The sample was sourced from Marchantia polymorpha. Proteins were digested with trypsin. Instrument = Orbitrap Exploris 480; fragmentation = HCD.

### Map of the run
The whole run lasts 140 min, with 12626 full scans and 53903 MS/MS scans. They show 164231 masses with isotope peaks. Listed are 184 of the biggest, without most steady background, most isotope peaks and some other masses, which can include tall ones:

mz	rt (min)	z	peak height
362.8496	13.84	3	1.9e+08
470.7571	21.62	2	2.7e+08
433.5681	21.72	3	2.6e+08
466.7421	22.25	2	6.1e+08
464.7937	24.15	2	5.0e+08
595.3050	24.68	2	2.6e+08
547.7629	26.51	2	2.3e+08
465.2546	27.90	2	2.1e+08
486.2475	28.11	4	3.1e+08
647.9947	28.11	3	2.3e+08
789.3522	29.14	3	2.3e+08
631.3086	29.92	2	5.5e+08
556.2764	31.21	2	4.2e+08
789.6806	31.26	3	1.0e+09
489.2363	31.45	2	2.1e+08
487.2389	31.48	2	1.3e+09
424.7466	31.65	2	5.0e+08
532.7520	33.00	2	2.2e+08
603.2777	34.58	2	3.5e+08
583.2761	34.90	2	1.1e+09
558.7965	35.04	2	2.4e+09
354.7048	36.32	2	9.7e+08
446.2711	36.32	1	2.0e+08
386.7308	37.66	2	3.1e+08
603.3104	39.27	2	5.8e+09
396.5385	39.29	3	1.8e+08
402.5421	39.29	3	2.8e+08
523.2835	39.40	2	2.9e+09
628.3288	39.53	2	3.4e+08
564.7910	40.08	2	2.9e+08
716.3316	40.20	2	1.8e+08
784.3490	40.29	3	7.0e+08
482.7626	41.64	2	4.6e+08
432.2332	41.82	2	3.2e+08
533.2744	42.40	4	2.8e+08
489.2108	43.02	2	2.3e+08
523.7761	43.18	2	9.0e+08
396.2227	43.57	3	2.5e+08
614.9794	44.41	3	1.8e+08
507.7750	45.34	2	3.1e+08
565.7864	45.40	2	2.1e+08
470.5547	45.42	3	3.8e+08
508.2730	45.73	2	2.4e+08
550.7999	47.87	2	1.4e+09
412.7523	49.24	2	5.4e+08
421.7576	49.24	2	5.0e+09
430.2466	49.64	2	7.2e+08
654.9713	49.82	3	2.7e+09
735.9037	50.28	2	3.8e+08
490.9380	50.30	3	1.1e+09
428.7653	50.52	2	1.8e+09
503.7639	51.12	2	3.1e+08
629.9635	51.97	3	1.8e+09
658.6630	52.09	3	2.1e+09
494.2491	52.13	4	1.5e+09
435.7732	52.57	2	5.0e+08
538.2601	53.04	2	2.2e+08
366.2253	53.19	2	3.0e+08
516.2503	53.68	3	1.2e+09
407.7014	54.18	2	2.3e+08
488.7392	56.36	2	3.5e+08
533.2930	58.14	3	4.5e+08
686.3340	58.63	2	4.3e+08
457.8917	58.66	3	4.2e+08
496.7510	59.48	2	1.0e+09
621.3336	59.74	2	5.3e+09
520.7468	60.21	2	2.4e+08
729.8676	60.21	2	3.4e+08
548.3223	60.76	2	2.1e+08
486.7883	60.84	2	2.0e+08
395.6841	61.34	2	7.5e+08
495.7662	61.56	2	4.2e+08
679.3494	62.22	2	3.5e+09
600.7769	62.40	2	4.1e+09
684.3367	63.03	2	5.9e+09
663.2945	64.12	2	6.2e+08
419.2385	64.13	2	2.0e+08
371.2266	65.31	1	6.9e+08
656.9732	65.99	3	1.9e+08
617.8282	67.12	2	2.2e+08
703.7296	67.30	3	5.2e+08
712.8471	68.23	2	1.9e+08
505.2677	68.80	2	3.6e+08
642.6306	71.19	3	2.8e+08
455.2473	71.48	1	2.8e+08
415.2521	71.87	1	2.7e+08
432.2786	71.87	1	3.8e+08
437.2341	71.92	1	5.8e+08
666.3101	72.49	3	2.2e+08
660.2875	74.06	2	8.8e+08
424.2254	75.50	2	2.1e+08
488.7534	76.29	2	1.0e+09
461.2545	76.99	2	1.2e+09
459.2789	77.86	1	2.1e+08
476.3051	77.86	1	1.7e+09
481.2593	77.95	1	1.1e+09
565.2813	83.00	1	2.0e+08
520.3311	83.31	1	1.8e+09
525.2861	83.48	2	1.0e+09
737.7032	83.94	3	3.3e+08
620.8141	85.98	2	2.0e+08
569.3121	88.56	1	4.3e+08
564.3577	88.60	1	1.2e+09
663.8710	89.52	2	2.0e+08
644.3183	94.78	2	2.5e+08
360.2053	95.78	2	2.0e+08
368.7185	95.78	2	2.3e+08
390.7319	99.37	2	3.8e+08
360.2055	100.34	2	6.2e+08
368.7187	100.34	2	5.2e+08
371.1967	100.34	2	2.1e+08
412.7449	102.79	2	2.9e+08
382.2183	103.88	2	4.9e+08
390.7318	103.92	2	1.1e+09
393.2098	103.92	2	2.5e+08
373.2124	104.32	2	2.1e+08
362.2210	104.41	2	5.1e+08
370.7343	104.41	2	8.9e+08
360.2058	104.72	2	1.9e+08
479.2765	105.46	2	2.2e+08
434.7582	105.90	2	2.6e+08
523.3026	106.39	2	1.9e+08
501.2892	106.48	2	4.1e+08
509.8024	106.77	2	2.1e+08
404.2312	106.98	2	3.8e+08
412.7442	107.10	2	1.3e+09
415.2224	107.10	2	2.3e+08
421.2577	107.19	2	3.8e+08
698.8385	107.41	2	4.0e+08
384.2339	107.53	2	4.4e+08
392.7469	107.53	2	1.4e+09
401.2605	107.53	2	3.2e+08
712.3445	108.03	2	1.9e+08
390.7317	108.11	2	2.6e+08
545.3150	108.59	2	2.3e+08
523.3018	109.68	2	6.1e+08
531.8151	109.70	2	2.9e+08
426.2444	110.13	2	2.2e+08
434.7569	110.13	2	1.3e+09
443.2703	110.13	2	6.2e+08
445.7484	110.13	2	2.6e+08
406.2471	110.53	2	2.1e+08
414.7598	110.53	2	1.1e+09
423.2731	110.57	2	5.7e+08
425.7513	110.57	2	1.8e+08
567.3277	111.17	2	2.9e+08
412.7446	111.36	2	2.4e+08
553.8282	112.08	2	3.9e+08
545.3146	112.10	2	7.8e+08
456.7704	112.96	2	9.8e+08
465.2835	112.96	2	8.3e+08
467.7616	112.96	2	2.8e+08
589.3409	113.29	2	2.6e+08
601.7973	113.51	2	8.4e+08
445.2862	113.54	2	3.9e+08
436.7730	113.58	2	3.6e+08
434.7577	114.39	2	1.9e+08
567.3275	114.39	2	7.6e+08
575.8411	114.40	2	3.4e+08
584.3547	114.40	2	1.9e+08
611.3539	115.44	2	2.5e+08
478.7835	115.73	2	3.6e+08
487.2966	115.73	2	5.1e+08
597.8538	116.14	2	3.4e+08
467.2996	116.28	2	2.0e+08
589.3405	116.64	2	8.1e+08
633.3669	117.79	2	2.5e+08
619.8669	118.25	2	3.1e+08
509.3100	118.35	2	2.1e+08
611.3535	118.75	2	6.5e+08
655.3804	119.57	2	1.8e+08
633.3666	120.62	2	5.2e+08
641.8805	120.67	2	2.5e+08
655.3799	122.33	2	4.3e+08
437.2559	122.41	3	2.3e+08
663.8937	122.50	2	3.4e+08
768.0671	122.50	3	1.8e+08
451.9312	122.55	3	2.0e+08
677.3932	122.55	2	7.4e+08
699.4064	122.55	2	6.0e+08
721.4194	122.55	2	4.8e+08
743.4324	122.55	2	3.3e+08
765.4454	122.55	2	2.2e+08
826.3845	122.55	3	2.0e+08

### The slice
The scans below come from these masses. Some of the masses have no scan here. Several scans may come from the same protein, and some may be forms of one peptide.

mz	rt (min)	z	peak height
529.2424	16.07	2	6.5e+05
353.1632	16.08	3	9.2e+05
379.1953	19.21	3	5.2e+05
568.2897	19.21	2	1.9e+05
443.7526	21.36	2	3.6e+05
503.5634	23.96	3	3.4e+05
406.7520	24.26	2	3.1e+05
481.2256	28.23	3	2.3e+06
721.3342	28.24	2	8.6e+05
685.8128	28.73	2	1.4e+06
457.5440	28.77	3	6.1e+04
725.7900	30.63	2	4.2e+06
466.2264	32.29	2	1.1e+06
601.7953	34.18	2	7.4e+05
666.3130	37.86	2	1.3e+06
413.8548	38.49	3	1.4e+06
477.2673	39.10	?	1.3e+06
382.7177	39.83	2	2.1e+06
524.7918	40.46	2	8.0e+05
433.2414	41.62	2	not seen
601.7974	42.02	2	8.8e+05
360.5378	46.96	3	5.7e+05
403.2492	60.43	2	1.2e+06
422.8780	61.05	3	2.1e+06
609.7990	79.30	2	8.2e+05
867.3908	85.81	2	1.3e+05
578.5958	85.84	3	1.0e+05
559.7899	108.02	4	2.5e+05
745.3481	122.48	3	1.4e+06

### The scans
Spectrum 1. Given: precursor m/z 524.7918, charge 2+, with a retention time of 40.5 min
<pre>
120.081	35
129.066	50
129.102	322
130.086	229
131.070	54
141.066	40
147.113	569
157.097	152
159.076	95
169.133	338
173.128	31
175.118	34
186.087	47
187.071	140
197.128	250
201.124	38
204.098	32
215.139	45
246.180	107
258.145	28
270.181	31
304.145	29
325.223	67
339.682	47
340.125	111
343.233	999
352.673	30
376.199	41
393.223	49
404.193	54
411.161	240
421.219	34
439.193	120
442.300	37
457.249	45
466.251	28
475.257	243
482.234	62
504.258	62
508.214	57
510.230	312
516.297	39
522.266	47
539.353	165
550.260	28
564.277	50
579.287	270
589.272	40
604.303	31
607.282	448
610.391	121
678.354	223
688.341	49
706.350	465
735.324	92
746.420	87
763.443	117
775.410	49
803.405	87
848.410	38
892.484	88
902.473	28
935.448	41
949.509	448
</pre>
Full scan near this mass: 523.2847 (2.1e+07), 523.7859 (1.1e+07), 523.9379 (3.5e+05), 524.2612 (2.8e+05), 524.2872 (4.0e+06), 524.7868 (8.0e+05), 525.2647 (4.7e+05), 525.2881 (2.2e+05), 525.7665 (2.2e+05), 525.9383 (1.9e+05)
Annotation: 129.102 is a2+; 130.086 is y1-NH3+; 147.113 is y1+; 157.097 is b2+; 159.076 is internal-GE-CO; 169.133 is internal-PV-CO; 187.071 is internal-GE; 197.128 is internal-PV; 246.180 is y2+; 258.145 is a3+; 270.181 is y5++; 304.145 is b6++; 325.223 is y3-H2O+; 340.125 is internal-GEH[Oxidation]; 343.233 is y3+; 411.161 is internal-GEH[Oxidation]A; 421.219 is internal-H[Oxidation]APV; 439.193 is b4+; 442.300 is y4+; 466.251 is y9-H2O++; 475.257 is y9++; 482.234 is a5+; 510.230 is b5+; 539.353 is y5+; 579.287 is a6+; 589.272 is b6-H2O+; 607.282 is b6+; 610.391 is y6+; 678.354 is a7+; 688.341 is b7-H2O+; 706.350 is b7+; 746.420 is y7-NH3+; 763.443 is y7+; 775.410 is a8+; 803.405 is b8+; 892.484 is y8+; 902.473 is b9+; 949.509 is y9+
Rank 1: VGEH[Oxidation]APVPVK
Estimated probability: 90%
Could also be: none
Protein: Dihydrolipoyl dehydrogenase (AXG93_369s1030, A0A176VSI1)

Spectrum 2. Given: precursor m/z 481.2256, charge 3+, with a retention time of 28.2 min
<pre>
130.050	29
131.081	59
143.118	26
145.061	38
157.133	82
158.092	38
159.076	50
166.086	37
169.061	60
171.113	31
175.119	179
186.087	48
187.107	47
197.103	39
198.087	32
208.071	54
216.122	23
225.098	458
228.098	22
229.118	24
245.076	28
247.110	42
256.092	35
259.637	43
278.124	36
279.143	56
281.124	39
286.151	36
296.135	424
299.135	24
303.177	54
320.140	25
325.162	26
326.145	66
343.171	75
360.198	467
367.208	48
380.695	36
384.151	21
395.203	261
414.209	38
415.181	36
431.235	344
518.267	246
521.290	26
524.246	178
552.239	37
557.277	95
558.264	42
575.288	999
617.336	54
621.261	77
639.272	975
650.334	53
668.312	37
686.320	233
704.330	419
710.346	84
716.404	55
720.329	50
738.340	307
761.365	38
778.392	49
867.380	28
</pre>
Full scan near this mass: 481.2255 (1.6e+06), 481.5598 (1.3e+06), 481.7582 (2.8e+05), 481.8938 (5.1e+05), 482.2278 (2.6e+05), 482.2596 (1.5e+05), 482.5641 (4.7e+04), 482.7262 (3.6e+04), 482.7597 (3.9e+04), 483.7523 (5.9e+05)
Annotation: 131.081 is internal-SA-CO; 143.118 is internal-AV-CO; 145.061 is internal-GS; 158.092 is y1-NH3+; 159.076 is internal-SA; 171.113 is internal-AV; 175.119 is y1+; 186.087 is internal-GQ; 197.103 is a2+; 216.122 is y4++; 225.098 is b2+; 229.118 is internal-VE; 245.076 is internal-ED; 259.637 is y5++; 278.124 is b3-H2O+; 279.143 is y6-H2O++; 286.151 is y2-NH3+; 296.135 is b3+; 303.177 is y2+; 320.140 is b6++; 343.171 is y3-NH3+; 360.198 is y3+; 367.208 is a4+; 395.203 is b4+; 414.209 is y4-NH3+; 415.181 is internal-AVED; 431.235 is y4+; 518.267 is y5+; 524.246 is b5+; 557.277 is y6-H2O+; 558.264 is y6-NH3+; 575.288 is y6+; 621.261 is b6-H2O+; 639.272 is b6+; 686.320 is y7-H2O+; 704.330 is y7+; 710.346 is a7+; 720.329 is b7-H2O+; 738.340 is b7+; 867.380 is b8+
Rank 1: SHAVEDVEGSAGQR
Estimated probability: 99%
Could also be: none
Protein: Uncharacterized protein (AXG93_938s1040, A0A176VRJ9)

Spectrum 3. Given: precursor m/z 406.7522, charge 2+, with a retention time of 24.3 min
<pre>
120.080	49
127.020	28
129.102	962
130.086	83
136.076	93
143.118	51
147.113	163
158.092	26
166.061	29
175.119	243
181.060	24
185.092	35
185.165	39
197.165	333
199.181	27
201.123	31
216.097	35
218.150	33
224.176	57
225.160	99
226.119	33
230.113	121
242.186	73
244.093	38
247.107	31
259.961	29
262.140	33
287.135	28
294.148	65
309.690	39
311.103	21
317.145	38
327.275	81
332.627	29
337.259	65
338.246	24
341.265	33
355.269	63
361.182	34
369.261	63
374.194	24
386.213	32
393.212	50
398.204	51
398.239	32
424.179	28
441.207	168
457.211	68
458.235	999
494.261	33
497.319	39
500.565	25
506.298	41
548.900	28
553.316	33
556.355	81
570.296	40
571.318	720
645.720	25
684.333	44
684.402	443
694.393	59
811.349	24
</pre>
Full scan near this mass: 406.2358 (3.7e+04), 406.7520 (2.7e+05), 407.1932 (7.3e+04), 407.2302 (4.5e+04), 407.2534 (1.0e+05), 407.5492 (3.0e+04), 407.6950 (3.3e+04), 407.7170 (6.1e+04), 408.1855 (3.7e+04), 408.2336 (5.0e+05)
Annotation: 158.092 is y1-NH3+; 175.119 is y1+; 218.150 is b4-NH3++; 224.176 is b2-H2O+; 225.160 is b2-NH3+; 242.186 is b2+; 287.135 is y2-NH3+; 327.275 is a3+; 337.259 is b3-H2O+; 338.246 is b3-NH3+; 355.269 is b3+; 361.182 is y3+; 398.239 is precursor-NH3++; 441.207 is y4-NH3+; 458.235 is y4+; 571.318 is y5+; 684.402 is y6+
Rank 1: KIIPGER
Estimated probability: 99%
Could also be: none
Protein: Uncharacterized protein (AXG93_938s1040, A0A176VRJ9)

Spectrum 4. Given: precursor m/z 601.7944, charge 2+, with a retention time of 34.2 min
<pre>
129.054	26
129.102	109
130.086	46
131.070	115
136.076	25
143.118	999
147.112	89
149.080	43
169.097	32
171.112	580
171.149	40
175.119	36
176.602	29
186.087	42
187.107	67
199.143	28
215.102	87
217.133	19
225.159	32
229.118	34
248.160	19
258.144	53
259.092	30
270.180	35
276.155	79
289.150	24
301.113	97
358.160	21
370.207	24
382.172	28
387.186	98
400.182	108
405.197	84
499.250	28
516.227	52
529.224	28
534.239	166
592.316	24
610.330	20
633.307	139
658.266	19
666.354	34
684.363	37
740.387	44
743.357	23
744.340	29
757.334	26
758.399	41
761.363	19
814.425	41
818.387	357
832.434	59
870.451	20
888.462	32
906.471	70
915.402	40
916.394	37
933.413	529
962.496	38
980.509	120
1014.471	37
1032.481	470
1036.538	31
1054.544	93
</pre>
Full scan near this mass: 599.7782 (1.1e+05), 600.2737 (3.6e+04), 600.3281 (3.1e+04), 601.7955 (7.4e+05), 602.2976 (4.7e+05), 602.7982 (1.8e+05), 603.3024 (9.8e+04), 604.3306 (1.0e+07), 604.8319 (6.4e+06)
Annotation: 129.102 is y1-H2O+; 130.086 is y1-NH3+; 143.118 is a2+; 147.112 is y1+; 171.112 is b2+; 171.149 is internal-VV-CO; 186.087 is internal-GQ; 187.107 is internal-VD-CO; 199.143 is internal-VV; 215.102 is internal-VD; 229.118 is internal-VE; 258.144 is y2-H2O+; 259.092 is internal-EE; 270.180 is b3+; 276.155 is y2+; 301.113 is internal-DGQ; 358.160 is internal-VEE; 387.186 is y3-H2O+; 400.182 is internal-VDGQ; 405.197 is y3+; 516.227 is y4-H2O+; 534.239 is y4+; 633.307 is y5+; 743.357 is y6-H2O+; 744.340 is y6-NH3+; 761.363 is y6+; 818.387 is y7+; 915.402 is y8-H2O+; 916.394 is y8-NH3+; 933.413 is y8+; 1014.471 is y9-H2O+; 1032.481 is y9+
Rank 1: AVVDGQVEEEK
Estimated probability: 99%
Could also be: none
Protein: Uncharacterized protein (AXG93_938s1040, A0A176VRJ9)

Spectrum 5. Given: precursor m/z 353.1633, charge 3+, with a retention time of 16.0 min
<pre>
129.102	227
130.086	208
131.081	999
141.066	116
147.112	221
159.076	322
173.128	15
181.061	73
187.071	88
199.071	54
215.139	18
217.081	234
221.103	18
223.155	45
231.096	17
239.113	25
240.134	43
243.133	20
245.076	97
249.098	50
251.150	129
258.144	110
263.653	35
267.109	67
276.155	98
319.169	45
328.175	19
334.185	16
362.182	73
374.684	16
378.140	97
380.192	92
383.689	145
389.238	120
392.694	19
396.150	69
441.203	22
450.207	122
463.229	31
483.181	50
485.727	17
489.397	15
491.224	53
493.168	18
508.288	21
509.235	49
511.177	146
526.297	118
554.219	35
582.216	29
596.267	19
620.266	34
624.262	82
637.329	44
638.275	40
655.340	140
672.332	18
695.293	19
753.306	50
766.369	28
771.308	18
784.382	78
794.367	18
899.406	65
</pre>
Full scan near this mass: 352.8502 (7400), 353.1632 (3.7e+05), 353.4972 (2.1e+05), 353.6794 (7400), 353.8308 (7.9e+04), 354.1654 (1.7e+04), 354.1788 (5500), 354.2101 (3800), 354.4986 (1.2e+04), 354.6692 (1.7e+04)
Annotation: 129.102 is y1-H2O+; 130.086 is y1-NH3+; 131.081 is a2+; 141.066 is b2-H2O+; 147.112 is y1+; 159.076 is b2+; 187.071 is internal-AD; 215.139 is internal-LE-CO; 217.081 is internal-DE-CO; 223.155 is internal-HL-CO; 239.113 is internal-EH-CO; 243.133 is internal-LE; 245.076 is internal-DE; 249.098 is internal-EH-H2O; 251.150 is internal-HL; 258.144 is y2-H2O+; 263.653 is y4++; 267.109 is internal-EH; 276.155 is y2+; 319.169 is y5-H2O++; 328.175 is y5++; 362.182 is internal-EHL-H2O; 378.140 is internal-EEH-H2O; 380.192 is internal-EHL; 383.689 is y6-H2O++; 389.238 is y3+; 392.694 is y6++; 396.150 is internal-EEH; 441.203 is y7-H2O++; 450.207 is y7++; 485.727 is y8++; 508.288 is y4-H2O+; 509.235 is internal-EEHL; 511.177 is internal-DEEH; 526.297 is y4+; 637.329 is y5-H2O+; 655.340 is y5+; 766.369 is y6-H2O+; 784.382 is y6+; 899.406 is y7+
Rank 1: SADEEHLEK
Estimated probability: 99%
Could also be: none
Protein: Uncharacterized protein (AXG93_938s1040, A0A176VRJ9)

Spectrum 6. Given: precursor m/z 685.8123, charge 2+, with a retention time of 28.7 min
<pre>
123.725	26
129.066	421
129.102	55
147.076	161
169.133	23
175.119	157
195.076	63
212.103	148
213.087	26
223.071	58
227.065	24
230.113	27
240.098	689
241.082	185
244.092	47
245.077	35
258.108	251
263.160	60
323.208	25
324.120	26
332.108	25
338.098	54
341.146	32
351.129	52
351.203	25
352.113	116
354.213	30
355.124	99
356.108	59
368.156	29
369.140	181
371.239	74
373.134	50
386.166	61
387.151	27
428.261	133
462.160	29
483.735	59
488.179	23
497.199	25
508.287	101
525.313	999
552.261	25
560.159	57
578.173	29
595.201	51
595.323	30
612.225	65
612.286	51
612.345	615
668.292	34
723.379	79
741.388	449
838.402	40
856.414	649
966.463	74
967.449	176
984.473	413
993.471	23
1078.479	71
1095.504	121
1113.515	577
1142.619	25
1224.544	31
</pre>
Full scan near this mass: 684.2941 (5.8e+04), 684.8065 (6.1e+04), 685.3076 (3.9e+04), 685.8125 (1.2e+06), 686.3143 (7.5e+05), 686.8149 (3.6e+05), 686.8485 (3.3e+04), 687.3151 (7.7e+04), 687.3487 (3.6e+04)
Annotation: 175.119 is y1+; 227.065 is internal-DE-H2O; 230.113 is a2+; 240.098 is b2-H2O+; 241.082 is b2-NH3+; 244.092 is internal-QD; 245.077 is internal-DE; 258.108 is b2+; 332.108 is internal-DES; 351.203 is internal-PGPV; 354.213 is y3-NH3+; 355.124 is internal-EQD-H2O; 368.156 is internal-QEQ-H2O; 369.140 is b3-H2O+; 371.239 is y3+; 373.134 is internal-EQD; 386.166 is internal-QEQ; 387.151 is b3+; 428.261 is y4+; 483.735 is y9-H2O++; 497.199 is b4-H2O+; 508.287 is y5-NH3+; 525.313 is y5+; 595.323 is y6-NH3+; 612.225 is b5-H2O+; 612.286 is y11-H2O++; 612.345 is y6+; 723.379 is y7-H2O+; 741.388 is y7+; 838.402 is y8-H2O+; 856.414 is y8+; 966.463 is y9-H2O+; 967.449 is y9-NH3+; 984.473 is y9+; 1095.504 is y10-H2O+; 1113.515 is y10+; 1224.544 is y11-NH3+
Rank 1: EQEQDESPGPVR
Estimated probability: 99%
Could also be: none
Protein: Uncharacterized protein (AXG93_938s1040, A0A176VRJ9)

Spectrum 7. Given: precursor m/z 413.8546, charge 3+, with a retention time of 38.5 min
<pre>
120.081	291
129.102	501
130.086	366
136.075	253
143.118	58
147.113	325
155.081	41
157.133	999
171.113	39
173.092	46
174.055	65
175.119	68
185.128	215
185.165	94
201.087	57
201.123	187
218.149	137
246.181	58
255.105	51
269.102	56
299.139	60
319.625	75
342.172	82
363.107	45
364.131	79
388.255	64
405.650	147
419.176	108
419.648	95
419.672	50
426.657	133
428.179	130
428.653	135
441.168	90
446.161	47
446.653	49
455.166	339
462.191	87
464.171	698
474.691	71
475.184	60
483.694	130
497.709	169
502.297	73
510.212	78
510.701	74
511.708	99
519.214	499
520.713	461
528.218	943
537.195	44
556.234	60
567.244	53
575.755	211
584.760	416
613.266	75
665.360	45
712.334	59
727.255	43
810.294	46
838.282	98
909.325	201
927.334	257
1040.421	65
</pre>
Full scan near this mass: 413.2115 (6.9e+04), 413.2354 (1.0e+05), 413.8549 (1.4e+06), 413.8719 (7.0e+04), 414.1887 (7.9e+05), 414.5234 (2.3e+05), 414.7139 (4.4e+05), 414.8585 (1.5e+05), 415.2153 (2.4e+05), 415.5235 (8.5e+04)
Annotation: 129.102 is y1-H2O+; 130.086 is y1-NH3+; 143.118 is internal-GI-CO; 147.113 is y1+; 157.133 is a2+; 171.113 is internal-GI; 185.128 is b2+; 201.123 is y2-NH3+; 218.149 is y2+; 388.255 is y4+; 483.694 is y9-H2O++; 519.214 is y10-H2O++; 528.218 is y10++; 537.195 is b5+; 575.755 is y11-H2O++; 584.760 is y11++; 909.325 is b9+
Rank 1: ALAENEGEGIAK + a calcium ion in place of two protons (+37.947 Da) (site open)
Estimated probability: 90%
Could also be: none
Protein: Dihydrolipoyl dehydrogenase (AXG93_369s1030, A0A176VSI1)

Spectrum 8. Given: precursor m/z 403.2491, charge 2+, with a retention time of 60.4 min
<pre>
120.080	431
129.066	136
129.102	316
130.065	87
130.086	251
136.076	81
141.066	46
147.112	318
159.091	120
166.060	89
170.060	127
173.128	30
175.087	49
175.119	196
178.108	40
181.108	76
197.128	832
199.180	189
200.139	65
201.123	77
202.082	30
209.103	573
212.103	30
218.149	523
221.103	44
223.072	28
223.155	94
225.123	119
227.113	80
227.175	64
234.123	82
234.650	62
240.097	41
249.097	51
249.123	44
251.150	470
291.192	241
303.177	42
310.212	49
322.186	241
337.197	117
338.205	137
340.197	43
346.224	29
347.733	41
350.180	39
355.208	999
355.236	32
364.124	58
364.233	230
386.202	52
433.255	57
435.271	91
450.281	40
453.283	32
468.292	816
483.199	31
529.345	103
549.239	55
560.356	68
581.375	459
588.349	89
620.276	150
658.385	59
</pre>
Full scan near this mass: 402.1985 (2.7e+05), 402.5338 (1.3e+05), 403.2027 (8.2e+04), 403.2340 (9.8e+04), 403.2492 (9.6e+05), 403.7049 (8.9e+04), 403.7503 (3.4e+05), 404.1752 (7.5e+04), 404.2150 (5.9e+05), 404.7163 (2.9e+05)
Annotation: 129.102 is y1-H2O+; 130.086 is y1-NH3+; 147.112 is y1+; 181.108 is internal-HA-CO; 197.128 is a2+; 199.180 is internal-LL-CO; 200.139 is y2-H2O+; 201.123 is y2-NH3+; 209.103 is internal-HA; 218.149 is y2+; 223.155 is internal-LH-CO; 225.123 is b2+; 227.175 is internal-LL; 234.650 is y4++; 251.150 is internal-LH; 291.192 is y5++; 310.212 is a3+; 322.186 is internal-LHA; 337.197 is y3-H2O+; 338.205 is b3+; 347.733 is y6++; 355.208 is y3+; 364.233 is internal-LLH; 435.271 is internal-LLHA; 450.281 is y4-H2O+; 468.292 is y4+; 560.356 is a5+; 581.375 is y5+; 588.349 is b5+
Rank 1: [Gln->pyro-Glu]-QLLLHAK
Estimated probability: 99%
Could also be: none
Protein: Uncharacterized protein (AXG93_2727s1350, A0A176VBT1)

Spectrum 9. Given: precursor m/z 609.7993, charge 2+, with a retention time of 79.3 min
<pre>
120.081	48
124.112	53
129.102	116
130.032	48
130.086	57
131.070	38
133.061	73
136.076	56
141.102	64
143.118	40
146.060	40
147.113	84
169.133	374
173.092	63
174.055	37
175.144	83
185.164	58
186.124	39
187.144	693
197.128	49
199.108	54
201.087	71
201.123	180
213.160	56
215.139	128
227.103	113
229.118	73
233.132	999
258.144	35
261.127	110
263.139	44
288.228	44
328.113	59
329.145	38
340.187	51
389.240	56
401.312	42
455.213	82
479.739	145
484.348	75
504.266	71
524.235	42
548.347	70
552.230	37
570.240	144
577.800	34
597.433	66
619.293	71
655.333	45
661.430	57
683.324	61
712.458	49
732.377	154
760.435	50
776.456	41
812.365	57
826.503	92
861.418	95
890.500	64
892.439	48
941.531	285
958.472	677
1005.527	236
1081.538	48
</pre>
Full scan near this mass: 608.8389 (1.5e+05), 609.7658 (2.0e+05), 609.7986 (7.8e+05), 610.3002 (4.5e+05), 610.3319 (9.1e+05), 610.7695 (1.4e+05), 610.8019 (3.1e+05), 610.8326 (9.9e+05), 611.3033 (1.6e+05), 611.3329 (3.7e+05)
Annotation: 129.102 is y1-H2O+; 130.086 is y1-NH3+; 147.113 is y1+; 197.128 is b2-CH4SO+; 233.132 is a2+; 258.144 is y2-H2O+; 261.127 is b2+; 340.187 is internal-LPE; 389.240 is y3+; 455.213 is internal-PELD; 479.739 is y8++; 504.266 is y4+; 570.240 is internal-PELDD; 577.800 is precursor-CH4SO++; 619.293 is y5+; 683.324 is internal-PELDDL; 732.377 is y6+; 861.418 is y7+; 958.472 is y8+
Rank 1: M[Oxidation]LPELDDLEK
Estimated probability: 99%
Could also be: none
Protein: Suppressor of forked domain-containing protein (AXG93_2376s1050, A0A176VF68)

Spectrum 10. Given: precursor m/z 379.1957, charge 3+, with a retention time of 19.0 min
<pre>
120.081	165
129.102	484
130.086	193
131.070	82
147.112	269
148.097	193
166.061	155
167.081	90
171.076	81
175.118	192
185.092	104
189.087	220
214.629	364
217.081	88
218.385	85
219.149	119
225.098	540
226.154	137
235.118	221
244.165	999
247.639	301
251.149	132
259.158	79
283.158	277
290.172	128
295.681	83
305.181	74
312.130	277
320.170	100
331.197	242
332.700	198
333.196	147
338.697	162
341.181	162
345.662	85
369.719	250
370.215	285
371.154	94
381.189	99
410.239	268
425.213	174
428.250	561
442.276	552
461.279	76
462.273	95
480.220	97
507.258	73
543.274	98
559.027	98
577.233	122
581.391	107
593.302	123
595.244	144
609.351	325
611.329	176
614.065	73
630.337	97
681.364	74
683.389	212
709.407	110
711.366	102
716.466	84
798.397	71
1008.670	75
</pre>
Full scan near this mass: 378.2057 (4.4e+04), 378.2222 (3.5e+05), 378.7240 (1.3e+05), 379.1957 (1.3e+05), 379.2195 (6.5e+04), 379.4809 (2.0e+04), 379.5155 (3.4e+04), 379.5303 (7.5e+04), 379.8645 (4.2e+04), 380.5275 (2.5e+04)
Annotation: 129.102 is y1-H2O+; 130.086 is y1-NH3+; 147.112 is y1+; 214.629 is y4++; 226.154 is y2-H2O+; 244.165 is y2+; 312.130 is internal-SHS; 320.170 is b3-H2O+; 331.197 is y3+; 345.662 is b7-H2O++; 371.154 is internal-SPAD; 410.239 is y4-H2O+; 425.213 is b4+; 428.250 is y4+; 543.274 is y5+; 593.302 is b6+; 711.366 is y7+; 798.397 is y8+
Rank 1: LSHSPADPSPK
Estimated probability: 99%
Could also be: none
Protein: Uncharacterized protein (AXG93_938s1040, A0A176VRJ9)

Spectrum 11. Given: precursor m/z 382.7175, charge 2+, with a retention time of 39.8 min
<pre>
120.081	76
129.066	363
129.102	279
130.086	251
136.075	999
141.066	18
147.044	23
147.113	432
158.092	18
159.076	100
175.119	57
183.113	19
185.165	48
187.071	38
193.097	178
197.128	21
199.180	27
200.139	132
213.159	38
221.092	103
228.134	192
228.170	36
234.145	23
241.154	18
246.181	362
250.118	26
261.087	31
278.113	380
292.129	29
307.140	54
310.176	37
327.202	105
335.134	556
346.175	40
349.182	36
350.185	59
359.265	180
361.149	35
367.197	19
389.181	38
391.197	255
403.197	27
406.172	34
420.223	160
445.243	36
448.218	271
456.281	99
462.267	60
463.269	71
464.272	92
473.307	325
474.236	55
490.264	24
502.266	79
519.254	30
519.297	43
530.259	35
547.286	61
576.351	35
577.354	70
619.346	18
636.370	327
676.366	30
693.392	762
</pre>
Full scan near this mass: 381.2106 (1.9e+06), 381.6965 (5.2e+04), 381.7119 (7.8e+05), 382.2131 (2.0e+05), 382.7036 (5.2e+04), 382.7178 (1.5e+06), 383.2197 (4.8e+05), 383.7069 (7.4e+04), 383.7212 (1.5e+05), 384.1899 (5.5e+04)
Annotation: 129.066 is b2+; 129.102 is y1-H2O+; 130.086 is y1-NH3+; 136.075 is Y immonium; 147.113 is y1+; 185.165 is internal-LV-CO; 193.097 is internal-GY-CO; 200.139 is internal-NL-CO; 213.159 is internal-LV; 221.092 is internal-GY; 228.134 is internal-NL; 228.170 is y2-H2O+; 246.181 is y2+; 250.118 is internal-YN-CO; 278.113 is internal-YN; 292.129 is b3+; 310.176 is y5-NH3++; 327.202 is internal-NLV; 335.134 is internal-GYN; 359.265 is y3+; 391.197 is internal-YNL; 406.172 is b4+; 448.218 is internal-GYNL; 456.281 is y4-NH3+; 473.307 is y4+; 490.264 is internal-YNLV; 519.254 is b5+; 619.346 is y5-NH3+; 636.370 is y5+; 676.366 is y6-NH3+; 693.392 is y6+
Rank 1: AGYNLVK
Estimated probability: 99%
Could also be: none
Protein: Uncharacterized protein (AXG93_2727s1350, A0A176VBT1)

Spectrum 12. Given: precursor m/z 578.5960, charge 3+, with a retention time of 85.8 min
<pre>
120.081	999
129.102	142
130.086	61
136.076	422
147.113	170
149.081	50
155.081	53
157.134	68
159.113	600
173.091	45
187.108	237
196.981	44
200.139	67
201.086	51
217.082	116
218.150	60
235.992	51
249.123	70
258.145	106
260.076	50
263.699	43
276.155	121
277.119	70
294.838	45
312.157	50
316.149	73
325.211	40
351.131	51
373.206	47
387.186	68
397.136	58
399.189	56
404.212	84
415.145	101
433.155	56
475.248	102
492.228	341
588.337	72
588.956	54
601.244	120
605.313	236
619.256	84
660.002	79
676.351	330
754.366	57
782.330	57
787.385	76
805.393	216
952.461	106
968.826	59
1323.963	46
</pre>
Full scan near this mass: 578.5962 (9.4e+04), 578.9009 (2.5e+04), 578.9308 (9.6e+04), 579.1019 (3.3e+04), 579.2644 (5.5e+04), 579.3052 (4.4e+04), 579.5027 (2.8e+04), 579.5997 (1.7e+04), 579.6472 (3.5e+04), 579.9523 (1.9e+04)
Annotation: 120.081 is F immonium; 129.102 is y1-H2O+; 130.086 is y1-NH3+; 136.076 is Y immonium; 147.113 is y1+; 159.113 is a2+; 173.091 is internal-EA-CO; 187.108 is b2+; 201.086 is internal-EA; 217.082 is internal-SE; 249.123 is internal-FE-CO; 258.145 is y2-H2O+; 276.155 is y2+; 277.119 is internal-FE; 316.149 is b3+; 387.186 is y3-H2O+; 399.189 is b4-H2O+; 433.155 is internal-ETSD; 492.228 is y4+; 601.244 is b6-H2O+; 605.313 is y5+; 619.256 is b6+; 676.351 is y6+; 787.385 is y7-H2O+; 805.393 is y7+; 952.461 is y8+
Rank 1: SVETSDYFEAISEEK
Estimated probability: 99%
Could also be: none
Protein: Uncharacterized protein (AXG93_938s1040, A0A176VRJ9)

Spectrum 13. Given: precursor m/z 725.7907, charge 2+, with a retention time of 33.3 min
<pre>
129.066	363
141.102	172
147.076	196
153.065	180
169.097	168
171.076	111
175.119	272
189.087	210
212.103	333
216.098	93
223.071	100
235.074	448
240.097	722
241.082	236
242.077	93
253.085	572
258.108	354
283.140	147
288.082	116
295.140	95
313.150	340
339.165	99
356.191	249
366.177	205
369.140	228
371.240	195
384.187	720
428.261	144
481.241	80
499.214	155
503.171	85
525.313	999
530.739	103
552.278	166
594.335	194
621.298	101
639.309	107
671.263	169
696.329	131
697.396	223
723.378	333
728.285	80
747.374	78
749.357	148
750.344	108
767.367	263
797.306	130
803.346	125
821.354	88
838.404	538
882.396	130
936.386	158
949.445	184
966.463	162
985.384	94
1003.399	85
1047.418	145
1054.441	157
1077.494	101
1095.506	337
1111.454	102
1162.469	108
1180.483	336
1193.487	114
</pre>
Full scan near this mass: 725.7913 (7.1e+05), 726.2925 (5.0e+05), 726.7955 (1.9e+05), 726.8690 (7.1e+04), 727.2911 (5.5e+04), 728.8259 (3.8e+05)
Relative to scan 6, this peptide measures about 79.96 Da heavier. Recurring here: scan 6's b2+, y1+, y3+, y4+ and y5+. Moved by the same mass: scan 6's y7+ to 821.354, y8+ to 936.386, y10+ to 1193.487.
Annotation: 175.119 is y1+; 240.097 is b2-H2O+; 241.082 is b2-NH3+; 258.108 is b2+; 369.140 is b3-H2O+; 371.240 is y3+; 428.261 is y4+; 525.313 is y5+; 594.335 is y6-H3PO4+; 723.378 is y7-H3PO4+; 803.346 is y7-H2O+; 821.354 is y7+; 838.404 is y8-H3PO4+; 936.386 is y8+; 966.463 is y9-H3PO4+; 1047.418 is y9-NH3+; 1095.506 is y10-H3PO4+; 1193.487 is y10+
Rank 1: EQEQDES[Phospho]PGPVR
Estimated probability: 90%
Could also be: none
Protein: Uncharacterized protein (AXG93_938s1040, A0A176VRJ9)

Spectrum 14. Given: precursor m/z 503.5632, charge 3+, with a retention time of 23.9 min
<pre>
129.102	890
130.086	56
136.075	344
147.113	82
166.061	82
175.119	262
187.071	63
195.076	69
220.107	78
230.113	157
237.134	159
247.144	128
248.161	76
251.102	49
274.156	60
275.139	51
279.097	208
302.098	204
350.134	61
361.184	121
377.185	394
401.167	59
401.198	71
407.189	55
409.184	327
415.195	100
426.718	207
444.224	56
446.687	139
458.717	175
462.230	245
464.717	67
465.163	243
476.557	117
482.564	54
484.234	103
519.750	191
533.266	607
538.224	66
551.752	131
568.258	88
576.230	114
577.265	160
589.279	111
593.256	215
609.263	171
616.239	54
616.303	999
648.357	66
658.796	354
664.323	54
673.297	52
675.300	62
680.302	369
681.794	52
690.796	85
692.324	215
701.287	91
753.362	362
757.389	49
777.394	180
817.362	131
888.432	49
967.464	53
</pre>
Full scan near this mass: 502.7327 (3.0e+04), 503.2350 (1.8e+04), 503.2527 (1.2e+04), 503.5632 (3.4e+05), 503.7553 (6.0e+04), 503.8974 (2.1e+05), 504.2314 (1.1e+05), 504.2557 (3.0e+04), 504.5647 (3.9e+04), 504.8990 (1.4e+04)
Annotation: 136.075 is Y immonium; 175.119 is y1+; 230.113 is internal-ATG; 274.156 is b2-H2O+; 275.139 is b2-NH3+; 302.098 is internal-DAD; 350.134 is internal-YDA; 361.184 is y3+; 377.185 is y7-CH4SO++; 401.167 is internal-DADV; 407.189 is b3+; 409.184 is y7++; 415.195 is b7++; 426.718 is y8-CH4SO++; 444.224 is y4-H2O+; 458.717 is y8++; 462.230 is y4+; 465.163 is internal-YDAD; 519.750 is y10-CH4SO++; 533.266 is y5+; 551.752 is y10++; 576.230 is b5-NH3+; 577.265 is y11-CH4SO++; 593.256 is b5+; 609.263 is y11++; 616.303 is y6-CH4SO+; 658.796 is y12-CH4SO++; 675.300 is b6-NH3+; 680.302 is y6+; 681.794 is y12-H2O++; 690.796 is y12++; 692.324 is b6+; 753.362 is y7-CH4SO+; 817.362 is y7+; 967.464 is y9-CH4SO+
Rank 1: KYDADVHM[Oxidation]ATGER
Estimated probability: 99%
Could also be: none
Protein: Uncharacterized protein (AXG93_938s1040, A0A176VRJ9)

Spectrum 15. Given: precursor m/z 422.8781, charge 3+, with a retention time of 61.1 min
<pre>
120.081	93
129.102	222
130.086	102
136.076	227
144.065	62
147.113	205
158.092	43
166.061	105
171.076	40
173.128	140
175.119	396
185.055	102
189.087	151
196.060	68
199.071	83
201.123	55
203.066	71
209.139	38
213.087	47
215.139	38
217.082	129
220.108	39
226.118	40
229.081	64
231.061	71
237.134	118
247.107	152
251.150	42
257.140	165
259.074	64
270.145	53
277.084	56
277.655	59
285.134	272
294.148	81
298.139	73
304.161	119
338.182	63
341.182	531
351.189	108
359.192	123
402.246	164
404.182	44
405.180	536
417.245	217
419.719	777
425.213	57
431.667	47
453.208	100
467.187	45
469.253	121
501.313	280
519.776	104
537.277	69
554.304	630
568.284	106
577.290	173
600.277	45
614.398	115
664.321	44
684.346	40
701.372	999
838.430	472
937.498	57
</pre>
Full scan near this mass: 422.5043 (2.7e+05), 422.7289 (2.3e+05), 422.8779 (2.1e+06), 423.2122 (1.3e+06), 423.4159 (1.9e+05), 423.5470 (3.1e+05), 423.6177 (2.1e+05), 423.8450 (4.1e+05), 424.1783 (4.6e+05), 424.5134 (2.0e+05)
Annotation: 120.081 is F immonium; 158.092 is y1-NH3+; 173.128 is internal-TV-CO; 175.119 is y1+; 189.087 is internal-DT-CO; 199.071 is internal-DT-H2O; 201.123 is internal-TV; 209.139 is internal-VH-CO; 217.082 is internal-DT; 229.081 is b2+; 237.134 is internal-VH; 251.150 is internal-HL; 257.140 is internal-HF-CO; 277.655 is y4++; 285.134 is internal-HF; 304.161 is y2+; 338.182 is internal-TVH; 351.189 is y5++; 417.245 is y3+; 419.719 is y6++; 453.208 is internal-DTVH; 469.253 is y7++; 519.776 is y8++; 537.277 is y4-NH3+; 554.304 is y4+; 568.284 is y9-H2O++; 577.290 is y9++; 684.346 is y5-NH3+; 701.372 is y5+; 838.430 is y6+; 937.498 is y7+
Rank 1: [Acetyl]-ADTVHFHLER
Estimated probability: 99%
Could also be: none
Protein: Suppressor of forked domain-containing protein (AXG93_2376s1050, A0A176VF68)

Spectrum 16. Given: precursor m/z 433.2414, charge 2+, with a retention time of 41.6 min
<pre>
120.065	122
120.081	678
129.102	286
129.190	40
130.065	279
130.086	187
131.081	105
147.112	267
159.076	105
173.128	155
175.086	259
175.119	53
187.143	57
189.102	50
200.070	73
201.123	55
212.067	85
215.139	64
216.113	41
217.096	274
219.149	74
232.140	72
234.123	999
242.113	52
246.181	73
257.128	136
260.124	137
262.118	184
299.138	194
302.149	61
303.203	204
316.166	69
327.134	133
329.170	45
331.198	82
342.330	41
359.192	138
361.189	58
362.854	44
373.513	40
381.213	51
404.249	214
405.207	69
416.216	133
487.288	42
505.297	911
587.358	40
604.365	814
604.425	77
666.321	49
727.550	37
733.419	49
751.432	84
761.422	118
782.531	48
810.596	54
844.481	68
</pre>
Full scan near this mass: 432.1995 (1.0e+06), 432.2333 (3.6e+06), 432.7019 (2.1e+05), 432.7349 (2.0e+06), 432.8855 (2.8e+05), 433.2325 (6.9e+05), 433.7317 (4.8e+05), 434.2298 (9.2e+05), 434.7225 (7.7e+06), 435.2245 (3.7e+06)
Annotation: none made
Rank 1: not identified

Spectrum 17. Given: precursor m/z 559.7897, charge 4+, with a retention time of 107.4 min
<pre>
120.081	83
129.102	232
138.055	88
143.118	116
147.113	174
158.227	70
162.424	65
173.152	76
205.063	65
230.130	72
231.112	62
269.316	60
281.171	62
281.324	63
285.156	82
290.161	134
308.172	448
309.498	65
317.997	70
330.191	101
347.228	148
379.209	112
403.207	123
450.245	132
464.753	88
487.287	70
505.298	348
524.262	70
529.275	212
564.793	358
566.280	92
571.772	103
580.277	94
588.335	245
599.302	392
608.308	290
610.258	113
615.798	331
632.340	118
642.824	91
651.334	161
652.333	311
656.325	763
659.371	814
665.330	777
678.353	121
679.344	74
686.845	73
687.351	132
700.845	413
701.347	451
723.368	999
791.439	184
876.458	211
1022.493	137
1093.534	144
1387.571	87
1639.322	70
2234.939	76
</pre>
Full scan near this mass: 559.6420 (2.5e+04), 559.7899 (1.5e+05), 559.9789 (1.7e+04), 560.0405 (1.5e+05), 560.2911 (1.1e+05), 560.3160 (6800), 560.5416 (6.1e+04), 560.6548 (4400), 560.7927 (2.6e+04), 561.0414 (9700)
Annotation: 129.102 is y1-H2O+; 143.118 is a2+; 147.113 is y1+; 205.063 is internal-M[Oxidation]G; 290.161 is b3-H2O+; 308.172 is b3+; 347.228 is y3+; 379.209 is b4+; 450.245 is b5+; 464.753 is b9++; 487.287 is y5-H2O+; 505.298 is y5+; 529.275 is b10++; 564.793 is b11++; 588.335 is y6-CH4SO+; 599.302 is b12-H2O++; 608.308 is b12++; 652.333 is y6+; 656.325 is b13-H2O++; 659.371 is y7-CH4SO+; 665.330 is b13++; 678.353 is b7+; 700.845 is b14++; 701.347 is b14++ iso1; 723.368 is y7+; 791.439 is b8+
Rank 1: GLHAADLIHEASNAIAM[Oxidation]GTSIK
Estimated probability: 99%
Could also be: none
Protein: Dihydrolipoyl dehydrogenase (AXG93_369s1030, A0A176VSI1)

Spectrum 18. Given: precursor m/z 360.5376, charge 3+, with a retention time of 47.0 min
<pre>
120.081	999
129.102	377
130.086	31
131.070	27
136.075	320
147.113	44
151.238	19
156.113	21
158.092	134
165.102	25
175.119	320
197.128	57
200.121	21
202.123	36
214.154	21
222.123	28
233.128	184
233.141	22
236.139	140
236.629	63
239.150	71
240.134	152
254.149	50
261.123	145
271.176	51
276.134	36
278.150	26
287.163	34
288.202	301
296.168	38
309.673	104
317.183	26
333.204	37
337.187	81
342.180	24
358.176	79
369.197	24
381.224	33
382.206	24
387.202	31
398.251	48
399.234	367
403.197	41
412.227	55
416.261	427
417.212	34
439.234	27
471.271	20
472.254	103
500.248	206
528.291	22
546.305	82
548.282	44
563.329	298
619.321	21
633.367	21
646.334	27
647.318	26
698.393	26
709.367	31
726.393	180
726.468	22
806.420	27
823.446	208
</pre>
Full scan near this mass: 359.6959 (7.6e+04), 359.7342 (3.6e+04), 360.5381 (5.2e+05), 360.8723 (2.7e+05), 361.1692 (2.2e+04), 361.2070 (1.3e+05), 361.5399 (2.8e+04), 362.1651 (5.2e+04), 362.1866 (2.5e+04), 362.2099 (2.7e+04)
Annotation: 120.081 is b2-H2O++; 136.075 is Y immonium; 158.092 is y1-NH3+; 175.119 is y1+; 200.121 is y3-NH3++; 233.128 is internal-PY-CO; 239.150 is b2-H2O+; 240.134 is b2-NH3+; 261.123 is internal-PY; 271.176 is y2-NH3+; 276.134 is internal-FQ; 288.202 is y2+; 337.187 is b3-NH3+; 398.251 is y3-H2O+; 399.234 is y3-NH3+; 412.227 is y6++; 416.261 is y3+; 500.248 is b4-NH3+; 546.305 is y4-NH3+; 563.329 is y4+; 646.334 is b5-H2O+; 647.318 is b5-NH3+; 709.367 is y5-NH3+; 726.393 is y5+; 806.420 is y6-NH3+; 823.446 is y6+
Rank 1: QKPYFQIR
Estimated probability: 99%
Could also be: none
Protein: Uncharacterized protein (AXG93_2727s1350, A0A176VBT1)

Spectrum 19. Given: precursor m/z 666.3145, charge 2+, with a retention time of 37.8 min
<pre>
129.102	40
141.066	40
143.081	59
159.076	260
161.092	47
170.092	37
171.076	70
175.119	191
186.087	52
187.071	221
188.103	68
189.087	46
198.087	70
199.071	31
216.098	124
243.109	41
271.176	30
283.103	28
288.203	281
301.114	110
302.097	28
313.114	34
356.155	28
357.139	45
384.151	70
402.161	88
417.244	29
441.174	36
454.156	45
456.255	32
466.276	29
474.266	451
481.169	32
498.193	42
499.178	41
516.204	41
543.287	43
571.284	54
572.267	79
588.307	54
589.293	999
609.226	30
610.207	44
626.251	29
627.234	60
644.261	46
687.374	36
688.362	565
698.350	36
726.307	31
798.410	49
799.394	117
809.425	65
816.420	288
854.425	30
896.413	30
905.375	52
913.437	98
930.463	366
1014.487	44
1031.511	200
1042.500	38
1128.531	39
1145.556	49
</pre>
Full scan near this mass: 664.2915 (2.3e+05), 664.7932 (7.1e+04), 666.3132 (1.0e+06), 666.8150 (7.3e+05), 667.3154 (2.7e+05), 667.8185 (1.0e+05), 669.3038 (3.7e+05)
Annotation: 159.076 is a2+; 175.119 is y1+; 186.087 is internal-AN; 187.071 is b2+; 188.103 is internal-NT-CO; 198.087 is internal-NT-H2O; 216.098 is internal-NT; 243.109 is internal-NQ; 271.176 is y2-NH3+; 283.103 is b3-H2O+; 288.203 is y2+; 301.114 is b3+; 302.097 is internal-N[Deamidated]GE; 384.151 is b4-H2O+; 402.161 is b4+; 417.244 is y3+; 456.255 is y4-H2O+; 474.266 is y4+; 498.193 is b5-H2O+; 499.178 is b5-NH3+; 516.204 is b5+; 571.284 is y5-H2O+; 572.267 is y5-NH3+; 589.293 is y5+; 626.251 is b6-H2O+; 627.234 is b6-NH3+; 644.261 is b6+; 688.362 is y6+; 726.307 is b7-NH3+; 798.410 is y7-H2O+; 799.394 is y7-NH3+; 816.420 is y7+; 913.437 is y8-NH3+; 930.463 is y8+; 1014.487 is y9-NH3+; 1031.511 is y9+; 1128.531 is y10-NH3+; 1145.556 is y10+
Rank 1: DANTNQVN[Deamidated]GEIR
Estimated probability: 99%
Could also be: none
Protein: Uncharacterized protein (AXG93_938s1040, A0A176VRJ9)

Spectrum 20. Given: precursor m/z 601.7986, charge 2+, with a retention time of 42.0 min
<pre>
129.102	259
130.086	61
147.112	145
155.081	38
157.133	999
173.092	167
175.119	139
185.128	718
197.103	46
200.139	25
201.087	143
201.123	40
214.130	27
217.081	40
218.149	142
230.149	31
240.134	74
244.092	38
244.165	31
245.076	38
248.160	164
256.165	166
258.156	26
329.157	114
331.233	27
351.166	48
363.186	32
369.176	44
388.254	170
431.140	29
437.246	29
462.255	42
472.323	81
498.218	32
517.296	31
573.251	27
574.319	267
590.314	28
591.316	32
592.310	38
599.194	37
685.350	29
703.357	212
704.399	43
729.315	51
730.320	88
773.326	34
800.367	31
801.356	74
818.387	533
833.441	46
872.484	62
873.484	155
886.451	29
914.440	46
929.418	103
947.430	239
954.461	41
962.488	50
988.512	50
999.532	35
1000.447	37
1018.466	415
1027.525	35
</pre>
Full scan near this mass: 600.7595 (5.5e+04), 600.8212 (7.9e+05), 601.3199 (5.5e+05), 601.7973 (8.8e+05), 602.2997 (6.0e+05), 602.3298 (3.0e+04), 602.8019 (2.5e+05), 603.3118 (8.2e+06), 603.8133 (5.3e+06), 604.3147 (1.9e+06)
Compared with scan 7, this peptide measures about 36.96 Da lighter. The peaks in common include that scan's b2+, y1+, y2+ and y4+.
Annotation: 129.102 is y1-H2O+; 130.086 is y1-NH3+; 147.112 is y1+; 157.133 is a2+; 173.092 is internal-AE-CO; 185.128 is b2+; 200.139 is y2-H2O+; 201.087 is internal-AE; 201.123 is y2-NH3+; 217.081 is internal-EN[Deamidated]-CO; 218.149 is y2+; 244.092 is internal-GEG; 245.076 is internal-EN[Deamidated]; 256.165 is b3+; 331.233 is y3+; 388.254 is y4+; 431.140 is internal-EN[Deamidated]EG; 517.296 is y5+; 574.319 is y6+; 685.350 is y7-H2O+; 703.357 is y7+; 801.356 is y8-NH3+; 818.387 is y8+; 929.418 is y9-H2O+; 947.430 is y9+; 1000.447 is y10-H2O+; 1018.466 is y10+
Rank 1: ALAEN[Deamidated]EGEGIAK
Estimated probability: 99%
Could also be: none
Protein: Dihydrolipoyl dehydrogenase (AXG93_369s1030, A0A176VSI1)

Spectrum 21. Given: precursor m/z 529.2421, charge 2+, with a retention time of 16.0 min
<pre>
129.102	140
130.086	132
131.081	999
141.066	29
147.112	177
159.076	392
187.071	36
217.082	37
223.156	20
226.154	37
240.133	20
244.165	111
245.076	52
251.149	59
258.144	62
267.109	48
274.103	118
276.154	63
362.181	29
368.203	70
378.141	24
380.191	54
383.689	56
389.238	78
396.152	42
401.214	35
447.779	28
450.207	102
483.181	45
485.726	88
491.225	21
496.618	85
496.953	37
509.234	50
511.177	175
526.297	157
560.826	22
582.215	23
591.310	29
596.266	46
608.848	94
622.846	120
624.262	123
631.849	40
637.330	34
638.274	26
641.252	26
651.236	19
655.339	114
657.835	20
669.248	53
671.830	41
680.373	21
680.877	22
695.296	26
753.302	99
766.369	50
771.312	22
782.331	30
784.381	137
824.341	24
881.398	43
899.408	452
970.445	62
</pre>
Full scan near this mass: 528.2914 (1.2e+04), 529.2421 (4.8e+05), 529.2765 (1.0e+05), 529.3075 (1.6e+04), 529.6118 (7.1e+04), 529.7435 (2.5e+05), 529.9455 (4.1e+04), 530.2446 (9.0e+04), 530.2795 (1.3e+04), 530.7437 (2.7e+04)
Same neutral mass as scan 5, in a different charge state and at about the same time. Recurring here: that scan's y2+, y3+, y4+, y5+, y6+, y7+, y7++ and y8++.
Annotation: 129.102 is y1-H2O+; 130.086 is y1-NH3+; 131.081 is a2+; 141.066 is b2-H2O+; 147.112 is y1+; 159.076 is b2+; 187.071 is internal-AD; 217.082 is internal-DE-CO; 223.156 is internal-HL-CO; 245.076 is internal-DE; 251.149 is internal-HL; 258.144 is y2-H2O+; 267.109 is internal-EH; 274.103 is b3+; 276.154 is y2+; 362.181 is internal-EHL-H2O; 378.141 is internal-EEH-H2O; 380.191 is internal-EHL; 383.689 is y6-H2O++; 389.238 is y3+; 396.152 is internal-EEH; 450.207 is y7++; 485.726 is y8++; 509.234 is internal-EEHL; 511.177 is internal-DEEH; 526.297 is y4+; 637.330 is y5-H2O+; 641.252 is a6+; 651.236 is b6-H2O+; 655.339 is y5+; 669.248 is b6+; 766.369 is y6-H2O+; 782.331 is b7+; 784.381 is y6+; 881.398 is y7-H2O+; 899.408 is y7+; 970.445 is y8+
Rank 1: SADEEHLEK
Estimated probability: 99%
Could also be: none
Protein: Uncharacterized protein (AXG93_938s1040, A0A176VRJ9)

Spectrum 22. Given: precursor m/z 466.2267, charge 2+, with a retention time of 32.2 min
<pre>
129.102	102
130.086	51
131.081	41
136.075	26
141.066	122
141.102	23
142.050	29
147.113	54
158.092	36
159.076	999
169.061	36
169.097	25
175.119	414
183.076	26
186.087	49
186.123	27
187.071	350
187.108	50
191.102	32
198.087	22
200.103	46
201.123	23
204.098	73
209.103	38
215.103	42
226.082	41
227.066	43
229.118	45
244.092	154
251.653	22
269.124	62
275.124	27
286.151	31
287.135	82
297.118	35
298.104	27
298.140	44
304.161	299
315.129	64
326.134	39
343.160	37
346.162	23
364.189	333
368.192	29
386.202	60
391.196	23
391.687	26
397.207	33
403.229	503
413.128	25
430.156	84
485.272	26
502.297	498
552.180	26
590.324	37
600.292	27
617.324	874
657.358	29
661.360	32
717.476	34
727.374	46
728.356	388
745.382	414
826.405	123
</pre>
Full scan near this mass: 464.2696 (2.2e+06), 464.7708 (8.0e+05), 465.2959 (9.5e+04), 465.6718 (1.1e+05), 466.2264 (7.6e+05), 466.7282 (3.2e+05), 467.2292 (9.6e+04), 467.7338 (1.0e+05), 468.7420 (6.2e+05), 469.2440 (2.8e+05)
Annotation: 158.092 is y1-NH3+; 159.076 is a2+; 169.061 is b2-H2O+; 175.119 is y1+; 187.071 is b2+; 187.108 is internal-DV-CO; 200.103 is internal-AQ; 201.123 is internal-VE-CO; 215.103 is internal-DV; 229.118 is internal-VE; 244.092 is internal-QD; 251.653 is y4++; 286.151 is y2-H2O+; 287.135 is a3+; 297.118 is b3-H2O+; 298.104 is b3-NH3+; 304.161 is y2+; 315.129 is b3+; 343.160 is internal-QDV; 364.189 is y6-H2O++; 386.202 is y3-NH3+; 403.229 is y3+; 413.128 is b4-NH3+; 430.156 is b4+; 485.272 is y4-NH3+; 502.297 is y4+; 600.292 is y5-NH3+; 617.324 is y5+; 727.374 is y6-H2O+; 728.356 is y6-NH3+; 745.382 is y6+
Rank 1: DAQDVVER
Estimated probability: 99%
Could also be: none
Protein: Uncharacterized protein (AXG93_938s1040, A0A176VRJ9)

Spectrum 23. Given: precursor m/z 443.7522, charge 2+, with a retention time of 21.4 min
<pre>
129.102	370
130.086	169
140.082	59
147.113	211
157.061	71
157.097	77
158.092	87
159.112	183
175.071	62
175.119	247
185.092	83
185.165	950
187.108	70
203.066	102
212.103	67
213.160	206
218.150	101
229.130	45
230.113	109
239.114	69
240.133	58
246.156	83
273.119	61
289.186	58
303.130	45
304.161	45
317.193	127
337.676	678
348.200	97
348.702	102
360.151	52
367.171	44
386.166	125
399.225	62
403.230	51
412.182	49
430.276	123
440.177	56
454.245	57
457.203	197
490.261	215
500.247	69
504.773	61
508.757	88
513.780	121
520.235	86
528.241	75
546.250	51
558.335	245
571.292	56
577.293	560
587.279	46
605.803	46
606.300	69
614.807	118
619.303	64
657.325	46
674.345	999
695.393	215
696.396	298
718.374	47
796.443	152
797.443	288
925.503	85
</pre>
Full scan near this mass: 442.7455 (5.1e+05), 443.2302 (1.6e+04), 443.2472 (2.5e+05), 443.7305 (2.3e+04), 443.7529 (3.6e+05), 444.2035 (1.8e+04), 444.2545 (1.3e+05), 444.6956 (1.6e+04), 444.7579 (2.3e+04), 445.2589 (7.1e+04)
Annotation: 129.102 is y1-H2O+; 130.086 is y1-NH3+; 147.113 is y1+; 157.061 is internal-SS-H2O; 157.097 is internal-PS-CO; 175.071 is internal-SS; 185.092 is internal-PS; 185.165 is a2+; 213.160 is b2+; 218.150 is y2+; 273.119 is internal-SNA; 289.186 is y3+; 337.676 is y7++; 360.151 is internal-SSNA; 386.166 is internal-PSSN; 403.230 is y4+; 457.203 is internal-PSSNA; 490.261 is y5+; 528.241 is internal-PSSNAA; 577.293 is y6+; 657.325 is y7-NH3+; 674.345 is y7+
Rank 1: VLPSSNAAK
Estimated probability: 99%
Could also be: none
Protein: Peptidase M1 leukotriene A4 hydrolase/aminopeptidase C-terminal domain-containing protein (AXG93_3102s1340, A0A176W8A8)
Apparently also in the isolation window: VSDTQTHQIAAR (3+), giving 175.119 is y1+; 187.108 is b2+; 246.156 is y2+; 317.193 is y3+; 430.276 is y4+; 558.335 is y5+; 695.393 is y6+; 796.443 is y7+

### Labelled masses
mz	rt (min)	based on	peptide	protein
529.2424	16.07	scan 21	SADEEHLEK	Uncharacterized protein (A0A176VRJ9)
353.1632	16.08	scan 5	SADEEHLEK	Uncharacterized protein (A0A176VRJ9)
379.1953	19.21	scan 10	LSHSPADPSPK	Uncharacterized protein (A0A176VRJ9)
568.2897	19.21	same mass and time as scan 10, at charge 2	LSHSPADPSPK	Uncharacterized protein (A0A176VRJ9)
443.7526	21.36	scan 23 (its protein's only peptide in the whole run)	VLPSSNAAK	Peptidase M1 leukotriene A4 hydrolase/aminopeptidase C-terminal domain-containing protein (A0A176W8A8) (rests on one peptide)
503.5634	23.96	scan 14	KYDADVHM[Oxidation]ATGER	Uncharacterized protein (A0A176VRJ9)
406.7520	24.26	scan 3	KIIPGER	Uncharacterized protein (A0A176VRJ9)
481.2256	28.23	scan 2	SHAVEDVEGSAGQR	Uncharacterized protein (A0A176VRJ9)
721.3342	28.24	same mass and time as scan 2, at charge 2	SHAVEDVEGSAGQR	Uncharacterized protein (A0A176VRJ9)
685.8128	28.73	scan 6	EQEQDESPGPVR	Uncharacterized protein (A0A176VRJ9)
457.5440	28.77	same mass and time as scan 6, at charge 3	EQEQDESPGPVR	Uncharacterized protein (A0A176VRJ9)
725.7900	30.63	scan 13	EQEQDES[Phospho]PGPVR	Uncharacterized protein (A0A176VRJ9)
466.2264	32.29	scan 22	DAQDVVER	Uncharacterized protein (A0A176VRJ9)
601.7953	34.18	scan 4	AVVDGQVEEEK	Uncharacterized protein (A0A176VRJ9)
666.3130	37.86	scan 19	DANTNQVN[Deamidated]GEIR	Uncharacterized protein (A0A176VRJ9)
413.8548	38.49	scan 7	ALAENEGEGIAK with a calcium ion in place of two protons (+37.947 Da); the site is not settled	Dihydrolipoyl dehydrogenase (A0A176VSI1)
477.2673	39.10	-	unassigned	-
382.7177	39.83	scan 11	AGYNLVK	Uncharacterized protein (A0A176VBT1)
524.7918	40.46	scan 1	VGEH[Oxidation]APVPVK	Dihydrolipoyl dehydrogenase (A0A176VSI1)
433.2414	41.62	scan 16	unassigned	-
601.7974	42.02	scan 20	ALAEN[Deamidated]EGEGIAK	Dihydrolipoyl dehydrogenase (A0A176VSI1)
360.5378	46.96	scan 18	QKPYFQIR	Uncharacterized protein (A0A176VBT1)
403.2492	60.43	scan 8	[Gln->pyro-Glu]-QLLLHAK	Uncharacterized protein (A0A176VBT1)
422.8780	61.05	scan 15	[Acetyl]-ADTVHFHLER	Suppressor of forked domain-containing protein (A0A176VF68)
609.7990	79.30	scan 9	M[Oxidation]LPELDDLEK	Suppressor of forked domain-containing protein (A0A176VF68)
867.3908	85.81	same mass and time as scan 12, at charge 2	SVETSDYFEAISEEK	Uncharacterized protein (A0A176VRJ9)
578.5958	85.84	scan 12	SVETSDYFEAISEEK	Uncharacterized protein (A0A176VRJ9)
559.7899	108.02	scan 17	GLHAADLIHEASNAIAM[Oxidation]GTSIK	Dihydrolipoyl dehydrogenase (A0A176VSI1)
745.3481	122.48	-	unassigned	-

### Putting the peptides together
- Scans 1, 7, 17 and 20: 3 peptides of Dihydrolipoyl dehydrogenase (AXG93_369s1030, A0A176VSI1). These scans cover residues 491-502, 519-540 and 565-574 of its 580 residues.
- Scans 2, 3, 4, 5, 6, 10, 12, 13, 14, 19, 21 and 22: 10 peptides of Uncharacterized protein (AXG93_938s1040, A0A176VRJ9). These scans cover residues 124-134, 621-627, 712-724, 1110-1117, 1720-1734, 1841-1852, 1893-1904, 2093-2103 and 2128-2150 of its 3161 residues.
- Scans 8, 11 and 18: 3 peptides of Uncharacterized protein (AXG93_2727s1350, A0A176VBT1). These scans cover residues 13-19 and 134-148 of its 168 residues.
- Scans 9 and 15: 2 peptides of Suppressor of forked domain-containing protein (AXG93_2376s1050, A0A176VF68). These scans cover residues 2-21 of its 655 residues.